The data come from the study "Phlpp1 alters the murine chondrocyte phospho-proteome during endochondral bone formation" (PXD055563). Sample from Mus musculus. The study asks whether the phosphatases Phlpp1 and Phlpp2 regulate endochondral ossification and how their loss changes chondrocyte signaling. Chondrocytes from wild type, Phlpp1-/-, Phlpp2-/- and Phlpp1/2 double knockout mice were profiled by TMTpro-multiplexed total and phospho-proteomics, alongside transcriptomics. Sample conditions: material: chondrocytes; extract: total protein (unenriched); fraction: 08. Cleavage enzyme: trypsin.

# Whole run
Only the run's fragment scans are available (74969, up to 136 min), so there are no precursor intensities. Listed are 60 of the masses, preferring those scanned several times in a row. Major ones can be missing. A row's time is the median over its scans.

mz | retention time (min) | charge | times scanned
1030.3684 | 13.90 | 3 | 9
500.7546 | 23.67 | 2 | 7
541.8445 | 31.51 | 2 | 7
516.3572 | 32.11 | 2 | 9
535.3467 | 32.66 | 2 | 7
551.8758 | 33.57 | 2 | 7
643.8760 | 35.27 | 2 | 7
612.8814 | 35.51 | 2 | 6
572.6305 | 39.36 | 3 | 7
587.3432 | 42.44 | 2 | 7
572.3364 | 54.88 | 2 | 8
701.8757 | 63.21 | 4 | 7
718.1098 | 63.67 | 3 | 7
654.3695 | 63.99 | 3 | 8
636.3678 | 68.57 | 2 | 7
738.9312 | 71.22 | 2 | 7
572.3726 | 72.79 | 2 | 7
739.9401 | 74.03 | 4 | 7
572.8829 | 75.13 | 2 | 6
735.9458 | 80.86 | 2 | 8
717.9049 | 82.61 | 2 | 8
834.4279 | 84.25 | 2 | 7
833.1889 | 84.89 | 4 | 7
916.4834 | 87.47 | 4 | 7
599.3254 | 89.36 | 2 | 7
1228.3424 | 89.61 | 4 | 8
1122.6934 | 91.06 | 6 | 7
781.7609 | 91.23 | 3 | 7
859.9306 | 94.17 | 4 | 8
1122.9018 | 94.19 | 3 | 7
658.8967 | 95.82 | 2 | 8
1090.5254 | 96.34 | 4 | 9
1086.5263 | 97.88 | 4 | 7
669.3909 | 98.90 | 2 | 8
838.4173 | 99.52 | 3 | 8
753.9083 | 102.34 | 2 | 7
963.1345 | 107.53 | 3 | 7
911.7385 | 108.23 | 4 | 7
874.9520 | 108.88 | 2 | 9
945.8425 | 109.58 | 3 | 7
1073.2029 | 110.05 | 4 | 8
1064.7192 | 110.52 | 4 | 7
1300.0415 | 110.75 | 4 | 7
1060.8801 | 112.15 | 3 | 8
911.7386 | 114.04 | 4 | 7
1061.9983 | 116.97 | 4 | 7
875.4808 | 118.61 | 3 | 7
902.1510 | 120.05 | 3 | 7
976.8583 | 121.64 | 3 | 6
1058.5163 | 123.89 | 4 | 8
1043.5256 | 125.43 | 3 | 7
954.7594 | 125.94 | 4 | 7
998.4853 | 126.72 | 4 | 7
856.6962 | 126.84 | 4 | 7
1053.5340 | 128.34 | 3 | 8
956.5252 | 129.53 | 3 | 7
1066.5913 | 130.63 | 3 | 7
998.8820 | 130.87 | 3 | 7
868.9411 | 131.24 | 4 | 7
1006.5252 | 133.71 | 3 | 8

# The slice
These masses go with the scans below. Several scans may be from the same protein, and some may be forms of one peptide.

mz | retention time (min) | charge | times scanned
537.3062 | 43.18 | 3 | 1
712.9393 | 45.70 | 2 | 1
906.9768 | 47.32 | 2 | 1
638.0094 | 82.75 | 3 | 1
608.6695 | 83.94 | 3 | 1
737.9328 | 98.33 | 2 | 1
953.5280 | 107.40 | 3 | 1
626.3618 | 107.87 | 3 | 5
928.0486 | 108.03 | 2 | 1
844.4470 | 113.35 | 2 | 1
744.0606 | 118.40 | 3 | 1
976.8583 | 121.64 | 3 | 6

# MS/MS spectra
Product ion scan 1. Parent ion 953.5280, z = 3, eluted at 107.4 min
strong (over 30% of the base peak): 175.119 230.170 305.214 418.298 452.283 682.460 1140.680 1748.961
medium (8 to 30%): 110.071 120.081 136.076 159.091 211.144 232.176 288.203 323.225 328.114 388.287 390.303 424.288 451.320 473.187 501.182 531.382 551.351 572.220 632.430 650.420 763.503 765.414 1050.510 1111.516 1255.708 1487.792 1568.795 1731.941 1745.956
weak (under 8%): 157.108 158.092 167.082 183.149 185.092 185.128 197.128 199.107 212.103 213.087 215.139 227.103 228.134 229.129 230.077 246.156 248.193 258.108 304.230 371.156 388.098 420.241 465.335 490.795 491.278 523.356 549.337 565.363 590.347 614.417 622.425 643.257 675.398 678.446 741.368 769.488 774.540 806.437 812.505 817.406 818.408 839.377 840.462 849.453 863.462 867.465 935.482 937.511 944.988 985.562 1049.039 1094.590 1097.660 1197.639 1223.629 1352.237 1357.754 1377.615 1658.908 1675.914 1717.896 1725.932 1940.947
Best candidate: [TMTpro]-FVVLPTGDVWSRPDGSYLNK[TMTpro] [99%]
Fragment assignments: {"b1": 452.283, "intact tag": 305.214, "b3": 650.420, "b2": 551.351, "y1": 451.320, "a1": 424.288, "immonium F": 120.081, "b4": 763.503, "immonium W": 159.091, "immonium Y": 136.076, "a2": 523.356, "internal PTGD": 371.156, "y2": 565.363, "y12++": 863.462, "y6": 985.562, "a3": 622.425, "y3": 678.446, "y12": 1725.932, "y8": 1197.639, "b14++": 937.511}

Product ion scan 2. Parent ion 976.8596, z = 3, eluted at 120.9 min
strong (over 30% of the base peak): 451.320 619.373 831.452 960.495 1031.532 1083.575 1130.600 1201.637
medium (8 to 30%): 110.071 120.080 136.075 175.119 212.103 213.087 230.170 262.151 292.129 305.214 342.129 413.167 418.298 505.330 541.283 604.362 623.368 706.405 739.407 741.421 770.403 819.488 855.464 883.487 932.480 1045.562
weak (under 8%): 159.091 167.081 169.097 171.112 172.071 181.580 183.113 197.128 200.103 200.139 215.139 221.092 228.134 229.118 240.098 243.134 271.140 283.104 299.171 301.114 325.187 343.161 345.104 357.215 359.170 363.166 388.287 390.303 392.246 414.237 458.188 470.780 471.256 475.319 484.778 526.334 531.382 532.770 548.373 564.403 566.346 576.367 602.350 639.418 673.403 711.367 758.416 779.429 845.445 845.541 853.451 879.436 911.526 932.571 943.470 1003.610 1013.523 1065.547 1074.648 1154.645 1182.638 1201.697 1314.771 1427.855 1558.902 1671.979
Best candidate: [TMTpro]-SINPDEAVAYGAAVQAAILM[Oxidation]GDK[TMTpro] [99%]
Fragment assignments: {"b7": 1031.532, "b6": 960.495, "b3": 619.373, "b8": 1130.600, "b9": 1201.637, "y1": 451.320, "b5": 831.452, "y3": 623.368, "internal PDE": 342.129, "y14-H2O++": 855.464, "y5-CH4SO": 819.488, "intact tag": 305.214, "internal NP": 212.103, "y4-CH4SO": 706.405, "y5": 883.487, "b2": 505.330, "internal PD": 213.087, "internal AYG": 292.129, "y4": 770.403, "immonium Y": 136.075, "internal PDEA": 413.167, "internal IN": 228.134, "b6-NH3": 943.470, "internal AVQ": 299.171, "b3-NH3": 602.350, "b1": 392.246, "y6-CH4SO": 932.571, "y7-CH4SO": 1003.610, "b7-H2O": 1013.523, "y2": 566.346, "internal QA": 200.103, "internal QAA": 271.140, "internal INP": 325.187, "internal AYGA": 363.166, "y8-CH4SO": 1074.648, "internal IN-CO": 200.139, "internal AV": 171.112, "internal YG": 221.092}

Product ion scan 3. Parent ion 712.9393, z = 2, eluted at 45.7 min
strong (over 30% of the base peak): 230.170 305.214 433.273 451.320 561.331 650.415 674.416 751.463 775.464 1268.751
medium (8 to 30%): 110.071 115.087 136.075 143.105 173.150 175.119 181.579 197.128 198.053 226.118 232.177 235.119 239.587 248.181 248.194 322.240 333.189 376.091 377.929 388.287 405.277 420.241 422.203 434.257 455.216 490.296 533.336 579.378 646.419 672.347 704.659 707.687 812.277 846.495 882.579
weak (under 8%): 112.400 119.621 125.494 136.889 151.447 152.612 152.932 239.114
Best candidate: [TMTpro]-QQITAQK[TMTpro] [99%]
Fragment assignments: {"b2": 561.331, "b1": 433.273, "intact tag": 305.214, "b3": 674.416, "y1": 451.320, "b4": 775.464, "y3": 650.415, "y4": 751.463, "y2": 579.378, "a1": 405.277, "a2": 533.336, "a3": 646.419, "b5": 846.495}

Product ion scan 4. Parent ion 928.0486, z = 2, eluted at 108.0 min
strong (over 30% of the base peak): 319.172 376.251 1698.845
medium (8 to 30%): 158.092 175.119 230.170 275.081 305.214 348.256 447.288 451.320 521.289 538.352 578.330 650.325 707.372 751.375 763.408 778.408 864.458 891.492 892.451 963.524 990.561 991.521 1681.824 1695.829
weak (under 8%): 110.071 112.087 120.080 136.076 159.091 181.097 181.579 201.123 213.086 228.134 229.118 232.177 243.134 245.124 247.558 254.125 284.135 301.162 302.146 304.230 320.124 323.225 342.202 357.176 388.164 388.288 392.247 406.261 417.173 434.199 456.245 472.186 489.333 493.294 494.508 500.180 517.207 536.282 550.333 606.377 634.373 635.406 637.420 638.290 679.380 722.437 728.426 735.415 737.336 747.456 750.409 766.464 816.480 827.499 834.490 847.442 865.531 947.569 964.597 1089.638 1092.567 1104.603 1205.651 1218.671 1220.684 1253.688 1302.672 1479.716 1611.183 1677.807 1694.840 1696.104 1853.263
Best candidate: [TMTpro]-AAMEALVVEVSK[TMTpro] [99%]
Fragment assignments: {"b1": 376.251, "intact tag": 305.214, "b4": 707.372, "b5": 778.408, "b6": 891.492, "a1": 348.256, "b2": 447.288, "y2": 538.352, "b7": 990.561, "b3": 578.330, "y1": 451.320, "y5": 865.531, "y3": 637.420, "y4": 766.464, "a3": 550.333, "y6-NH3": 947.569, "b9": 1218.671, "a4": 679.380, "y6": 964.597, "b8": 1089.638, "a5": 750.409}

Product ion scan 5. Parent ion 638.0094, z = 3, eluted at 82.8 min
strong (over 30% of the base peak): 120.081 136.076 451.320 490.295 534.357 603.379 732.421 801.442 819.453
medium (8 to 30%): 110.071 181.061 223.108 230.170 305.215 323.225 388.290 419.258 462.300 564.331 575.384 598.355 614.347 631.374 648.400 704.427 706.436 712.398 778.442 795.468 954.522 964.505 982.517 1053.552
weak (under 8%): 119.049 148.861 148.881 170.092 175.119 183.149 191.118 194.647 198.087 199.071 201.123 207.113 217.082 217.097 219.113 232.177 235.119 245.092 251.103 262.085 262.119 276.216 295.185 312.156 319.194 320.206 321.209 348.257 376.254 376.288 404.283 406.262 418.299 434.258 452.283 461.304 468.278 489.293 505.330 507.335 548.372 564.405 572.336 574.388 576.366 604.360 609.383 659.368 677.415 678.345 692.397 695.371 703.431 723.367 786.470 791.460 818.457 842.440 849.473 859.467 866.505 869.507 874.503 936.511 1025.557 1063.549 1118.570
Best candidate: [TMTpro]-NALESYAFNM[Oxidation]K[TMTpro] [99%]
Fragment assignments: {"b2": 490.295, "immonium Y": 136.076, "b5-H2O": 801.442, "y1": 451.320, "b5": 819.453, "b3": 603.379, "b4": 732.421, "immonium F": 120.081, "y2-CH4SO": 534.357, "intact tag": 305.215, "y3-CH4SO": 648.400, "b1": 419.258, "y2": 598.355, "b7": 1053.552, "y3": 712.398, "y4-CH4SO": 795.468, "b6": 982.517, "b6-H2O": 964.505, "a6": 954.522, "a3": 575.384, "a2": 462.300, "a4": 704.427, "internal SY-CO": 223.108, "internal ES-H2O": 199.071, "y4": 859.467, "a5": 791.460, "internal AF-CO": 191.118, "internal SY": 251.103, "y3-NH3": 695.371, "y5-CH4SO": 866.505, "y4-NH3": 842.440, "internal FN": 262.119, "internal NM[Oxidation]": 262.085, "a7": 1025.557, "internal ES": 217.082, "internal AF": 219.113}

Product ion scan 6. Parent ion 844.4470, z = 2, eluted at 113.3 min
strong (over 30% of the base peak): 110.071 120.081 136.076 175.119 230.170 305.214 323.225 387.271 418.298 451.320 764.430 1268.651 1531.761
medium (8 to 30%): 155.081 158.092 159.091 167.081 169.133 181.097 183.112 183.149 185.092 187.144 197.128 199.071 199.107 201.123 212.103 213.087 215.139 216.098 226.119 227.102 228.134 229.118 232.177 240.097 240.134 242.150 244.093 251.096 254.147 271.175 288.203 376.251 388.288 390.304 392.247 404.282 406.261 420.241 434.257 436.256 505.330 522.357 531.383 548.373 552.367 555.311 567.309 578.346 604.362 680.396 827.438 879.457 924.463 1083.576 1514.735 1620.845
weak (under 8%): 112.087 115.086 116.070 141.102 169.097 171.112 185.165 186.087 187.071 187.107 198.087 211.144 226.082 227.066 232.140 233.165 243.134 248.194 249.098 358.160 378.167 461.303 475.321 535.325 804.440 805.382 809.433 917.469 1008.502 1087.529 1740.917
Best candidate: [TMTpro]-DFIEDYVDVLR [99%]
Fragment assignments: {"immonium F": 120.081, "y1": 175.119, "y6": 764.430, "intact tag": 305.214, "y3": 387.271, "immonium Y": 136.076, "y10": 1268.651, "b5": 924.463, "b1": 420.241, "y1-NH3": 158.092, "y2-NH3": 271.175, "y2": 288.203, "a1": 392.247, "b3": 680.396, "y7": 879.457, "b2": 567.309, "y8": 1008.502, "internal DYV": 378.167, "internal IED": 358.160, "b6": 1087.529, "immonium R-NH3": 112.087, "b4": 809.433}

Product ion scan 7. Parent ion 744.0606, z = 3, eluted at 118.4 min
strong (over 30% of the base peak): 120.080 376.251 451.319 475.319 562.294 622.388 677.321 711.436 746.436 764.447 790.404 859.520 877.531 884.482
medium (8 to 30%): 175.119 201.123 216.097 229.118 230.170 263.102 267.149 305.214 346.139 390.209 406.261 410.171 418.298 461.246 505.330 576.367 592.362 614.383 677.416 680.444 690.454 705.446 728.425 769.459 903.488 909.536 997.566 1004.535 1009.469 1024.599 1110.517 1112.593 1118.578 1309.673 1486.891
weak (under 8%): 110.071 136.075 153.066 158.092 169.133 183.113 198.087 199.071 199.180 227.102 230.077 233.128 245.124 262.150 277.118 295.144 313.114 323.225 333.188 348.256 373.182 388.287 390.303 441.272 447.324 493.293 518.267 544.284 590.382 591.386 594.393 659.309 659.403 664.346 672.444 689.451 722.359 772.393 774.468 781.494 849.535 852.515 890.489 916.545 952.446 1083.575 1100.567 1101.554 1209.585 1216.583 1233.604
Best candidate: [TMTpro]-AVFFDLDNTLIDTAGASR [99%]
Fragment assignments: {"immonium F": 120.080, "b5": 884.482, "b3": 622.388, "y8": 790.404, "b2": 475.319, "y6": 562.294, "y7": 677.321, "b1": 376.251, "y9": 903.488, "b4": 769.459, "b7": 1112.593, "y1": 175.119, "intact tag": 305.214, "y4": 390.209, "internal DL-CO": 201.123, "b9-H2O": 1309.673, "internal FF-CO": 267.149, "y10": 1004.535, "internal FD": 263.102, "y5": 461.246, "b6": 997.566, "internal FFD": 410.171, "internal DL": 229.118, "internal NT": 216.097, "y11": 1118.578, "internal FF": 295.144, "y12": 1233.604, "y2-NH3": 245.124, "y2": 262.150, "y14-H2O++": 722.359, "a1": 348.256, "internal NT-H2O": 198.087, "a3": 594.393, "a2": 447.324, "y7-H2O": 659.309, "y1-NH3": 158.092, "y12-NH3": 1216.583, "y11-NH3": 1101.554, "internal DN": 230.077, "y4-NH3": 373.182, "y3": 333.188, "y6-H2O": 544.284, "y8-H2O": 772.393, "y11-H2O": 1100.567}
Looks chimeric with: [TMTpro]-ISATSIFFESMPYK[TMTpro], charge 3, m/z 743.74; its peaks: y1 451.319, b2 505.330, b3 576.367, y2 614.383, b4 677.416, y3 711.436, b5 764.447, b6 877.531, b7 1024.599

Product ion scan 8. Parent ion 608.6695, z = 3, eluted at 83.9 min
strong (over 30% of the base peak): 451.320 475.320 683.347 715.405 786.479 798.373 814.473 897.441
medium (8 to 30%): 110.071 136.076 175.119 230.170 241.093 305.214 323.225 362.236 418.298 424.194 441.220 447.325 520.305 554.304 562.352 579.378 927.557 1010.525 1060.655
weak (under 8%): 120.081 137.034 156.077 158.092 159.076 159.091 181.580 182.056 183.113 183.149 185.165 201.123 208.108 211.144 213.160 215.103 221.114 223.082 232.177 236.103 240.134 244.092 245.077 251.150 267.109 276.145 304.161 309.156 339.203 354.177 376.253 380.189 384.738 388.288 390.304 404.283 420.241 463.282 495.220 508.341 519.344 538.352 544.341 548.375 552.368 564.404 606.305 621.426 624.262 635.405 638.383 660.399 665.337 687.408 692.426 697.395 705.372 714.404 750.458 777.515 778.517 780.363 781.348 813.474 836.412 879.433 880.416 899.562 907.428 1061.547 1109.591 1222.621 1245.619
Best candidate: [TMTpro]-GISH[Oxidation]VIVDEIHER [90%]
Fragment assignments: {"b4": 715.405, "y6": 798.373, "b2": 475.320, "b5": 814.473, "y7": 897.441, "y5": 683.347, "a5": 786.479, "y4": 554.304, "internal SH[Oxidation]": 241.093, "y1": 175.119, "b1": 362.236, "immonium H": 110.071, "b3": 562.352, "y3": 441.220, "y8": 1010.525, "intact tag": 305.214, "y3-NH3": 424.194, "b6": 927.557, "a2": 447.325, "internal VI-CO": 185.165, "y6-NH3": 781.348, "internal EIH": 380.189, "y2": 304.161, "internal SH[Oxidation]-H2O": 223.082, "internal HE": 267.109, "a6": 899.562, "b4-H2O": 697.395, "y5-H2O": 665.337, "y9": 1109.591, "a4": 687.408, "internal DEIH": 495.220, "internal IH": 251.150, "y7-NH3": 880.416, "y1-NH3": 158.092, "b3-H2O": 544.341, "internal ISH[Oxidation]": 354.177, "internal VI": 213.160, "internal DE": 245.077, "y3++": 221.114, "y6-H2O": 780.363, "internal VD": 215.103, "y10-NH3": 1245.619, "internal IS": 201.123, "internal IS-H2O": 183.113, "y7-H2O": 879.433}

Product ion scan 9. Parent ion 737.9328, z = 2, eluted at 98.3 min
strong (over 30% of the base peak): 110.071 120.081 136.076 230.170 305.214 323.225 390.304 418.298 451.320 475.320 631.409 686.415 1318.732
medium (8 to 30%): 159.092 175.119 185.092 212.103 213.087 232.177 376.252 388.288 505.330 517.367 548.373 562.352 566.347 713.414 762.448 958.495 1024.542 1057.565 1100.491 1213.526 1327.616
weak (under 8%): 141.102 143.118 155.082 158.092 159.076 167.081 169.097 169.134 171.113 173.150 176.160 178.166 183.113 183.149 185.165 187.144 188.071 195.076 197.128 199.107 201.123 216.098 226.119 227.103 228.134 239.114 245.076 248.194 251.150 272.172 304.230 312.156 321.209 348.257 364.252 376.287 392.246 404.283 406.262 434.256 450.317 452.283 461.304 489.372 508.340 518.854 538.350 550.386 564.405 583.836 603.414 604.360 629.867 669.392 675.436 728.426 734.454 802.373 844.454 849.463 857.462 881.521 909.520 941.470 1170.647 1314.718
Best candidate: [TMTpro]-LVNMFDK[TMTpro] [99%]
Fragment assignments: {"y1": 451.320, "b1": 418.298, "intact tag": 305.214, "immonium F": 120.081, "a1": 390.304, "b3": 631.409, "b2": 517.367, "b6": 1024.542, "y3": 713.414, "b4": 762.448, "y5": 958.495, "y2": 566.347, "y6": 1057.565, "y4": 844.454, "a4": 734.454, "y5-NH3": 941.470, "a3": 603.414, "a5": 881.521, "a2": 489.372, "b5": 909.520}

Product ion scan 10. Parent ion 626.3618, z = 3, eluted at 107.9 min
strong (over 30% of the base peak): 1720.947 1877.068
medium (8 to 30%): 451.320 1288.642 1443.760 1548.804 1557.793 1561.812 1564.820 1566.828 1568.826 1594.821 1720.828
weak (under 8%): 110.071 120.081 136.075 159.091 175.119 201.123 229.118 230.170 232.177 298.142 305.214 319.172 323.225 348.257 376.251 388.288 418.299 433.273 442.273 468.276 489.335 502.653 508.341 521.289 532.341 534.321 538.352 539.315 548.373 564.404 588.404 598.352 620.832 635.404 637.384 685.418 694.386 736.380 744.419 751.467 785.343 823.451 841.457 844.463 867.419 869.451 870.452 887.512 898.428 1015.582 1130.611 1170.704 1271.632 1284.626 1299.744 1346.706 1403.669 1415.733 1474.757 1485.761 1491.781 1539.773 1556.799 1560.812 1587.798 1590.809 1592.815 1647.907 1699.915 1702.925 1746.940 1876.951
Best candidate: [TMTpro]-AAMEALVVEVSK[TMTpro], carrying a sodium ion in place of a proton (+21.982 Da) at an undetermined site [40%]
Fragment assignments: {"precursor": 1877.068, "y1": 451.320, "intact tag": 305.214, "y2": 538.352, "b1": 376.251, "y8": 1170.704, "a1": 348.257, "y9": 1299.744, "y5": 887.512}

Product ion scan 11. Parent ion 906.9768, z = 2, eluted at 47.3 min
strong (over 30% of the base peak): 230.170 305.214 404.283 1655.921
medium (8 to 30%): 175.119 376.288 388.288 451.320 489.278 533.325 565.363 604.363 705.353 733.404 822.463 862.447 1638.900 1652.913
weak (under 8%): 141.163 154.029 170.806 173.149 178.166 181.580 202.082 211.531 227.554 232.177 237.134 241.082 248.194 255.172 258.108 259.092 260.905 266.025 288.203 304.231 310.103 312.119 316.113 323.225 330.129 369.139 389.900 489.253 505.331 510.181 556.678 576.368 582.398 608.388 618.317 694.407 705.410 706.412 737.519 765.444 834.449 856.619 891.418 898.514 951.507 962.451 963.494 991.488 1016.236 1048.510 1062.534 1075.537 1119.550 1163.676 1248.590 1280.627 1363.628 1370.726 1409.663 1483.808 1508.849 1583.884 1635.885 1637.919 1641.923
Best candidate: [TMTpro]-VEAEEEGAENK[TMTpro] [99%]
Fragment assignments: {"intact tag": 305.214, "b1": 404.283, "b2": 533.325, "a1": 376.288, "y1": 451.320, "b4": 733.404, "b3": 604.363, "y5": 822.463, "y2": 565.363, "b5": 862.447, "b6": 991.488, "b7": 1048.510, "b8": 1119.550, "y3": 694.407, "y6": 951.507, "a2": 505.331, "y4": 765.444, "y9": 1280.627, "b9": 1248.590, "a4": 705.410, "a3": 576.368, "a6": 963.494, "a5": 834.449, "y10": 1409.663, "internal EAE": 330.129, "y7-H2O": 1062.534, "internal EAE-H2O": 312.119, "internal EEG": 316.113, "internal EGA": 258.108}

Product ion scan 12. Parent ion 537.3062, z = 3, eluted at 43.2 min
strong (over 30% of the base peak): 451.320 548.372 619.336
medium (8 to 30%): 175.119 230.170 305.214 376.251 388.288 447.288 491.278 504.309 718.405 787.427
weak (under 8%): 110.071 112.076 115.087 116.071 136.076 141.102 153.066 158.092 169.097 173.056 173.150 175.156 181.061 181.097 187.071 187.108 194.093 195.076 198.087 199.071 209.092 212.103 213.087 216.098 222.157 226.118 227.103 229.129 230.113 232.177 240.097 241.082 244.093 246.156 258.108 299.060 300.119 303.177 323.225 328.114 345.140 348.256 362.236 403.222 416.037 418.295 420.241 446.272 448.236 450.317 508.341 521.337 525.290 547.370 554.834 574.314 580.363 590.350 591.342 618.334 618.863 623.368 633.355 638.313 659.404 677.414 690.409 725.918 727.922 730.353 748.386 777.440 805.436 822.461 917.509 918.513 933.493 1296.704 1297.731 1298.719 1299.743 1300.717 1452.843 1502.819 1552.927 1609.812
Best candidate: [TMTpro]-AAGDVSQEPK[TMTpro] [99%]
Fragment assignments: {"b4": 619.336, "y2": 548.372, "y1": 451.320, "b1": 376.251, "intact tag": 305.214, "b5": 718.405, "b6-H2O": 787.427, "b3": 504.309, "b2": 447.288, "internal SQ": 216.098, "b6": 805.436, "a4": 591.342, "y3-H2O": 659.404, "internal QE": 258.108, "y3": 677.414, "internal QE-H2O": 240.097, "a1": 348.256, "a5": 690.409, "b7": 933.493, "internal VS": 187.108, "internal AGD": 244.093, "internal QE-CO": 230.113, "internal SQ-H2O": 198.087, "internal VS-H2O": 169.097, "internal EP-H2O": 209.092, "internal GD": 173.056, "internal SQE": 345.140, "internal EP": 227.103, "a6": 777.440}

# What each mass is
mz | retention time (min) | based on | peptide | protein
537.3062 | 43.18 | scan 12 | [TMTpro]-AAGDVSQEPK[TMTpro] | Hmgn5
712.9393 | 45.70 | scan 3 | [TMTpro]-QQITAQK[TMTpro] | Diaph1
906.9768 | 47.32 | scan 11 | [TMTpro]-VEAEEEGAENK[TMTpro] | Hmgn5
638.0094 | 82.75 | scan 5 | [TMTpro]-NALESYAFNM[Oxidation]K[TMTpro] | Hspa1a (or a close relative)
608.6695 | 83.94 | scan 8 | [TMTpro]-GISH[Oxidation]VIVDEIHER | Dhx9
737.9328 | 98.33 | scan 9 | [TMTpro]-LVNMFDK[TMTpro] | Ric8a
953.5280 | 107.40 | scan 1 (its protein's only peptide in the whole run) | [TMTpro]-FVVLPTGDVWSRPDGSYLNK[TMTpro] | Fgfrl1 (rests on one peptide)
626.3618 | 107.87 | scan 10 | [TMTpro]-AAMEALVVEVSK[TMTpro] and a sodium ion in place of a proton (+21.982 Da), position not fixed by the fragments (only a guess) | Dhx9, if the peptide is right
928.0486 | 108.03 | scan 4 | [TMTpro]-AAMEALVVEVSK[TMTpro] | Dhx9
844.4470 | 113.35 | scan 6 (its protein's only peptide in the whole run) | [TMTpro]-DFIEDYVDVLR | Baz1a (rests on one peptide)
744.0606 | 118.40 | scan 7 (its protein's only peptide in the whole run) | [TMTpro]-AVFFDLDNTLIDTAGASR | Nanp (rests on one peptide)
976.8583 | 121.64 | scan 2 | [TMTpro]-SINPDEAVAYGAAVQAAILM[Oxidation]GDK[TMTpro] | Hspa1a (or a close relative)

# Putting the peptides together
- Scans 2 and 5: 2 peptides of Heat shock 70 kDa protein 1A (Hspa1a, Q61696). These scans cover residues 362-384 and 540-550 of its 641 residues. Each could also come from a close relative.
- Scans 4 and 8: 2 peptides of ATP-dependent RNA helicase A (Dhx9, O70133). These scans cover residues 506-518 and 1106-1117 of its 1380 residues. Scan 10 may belong here too.
- Scans 11 and 12: 2 peptides of High mobility group nucleosome-binding domain-containing protein 5 (Hmgn5, Q9JL35). These scans cover residues 6-15 and 381-391 of its 406 residues.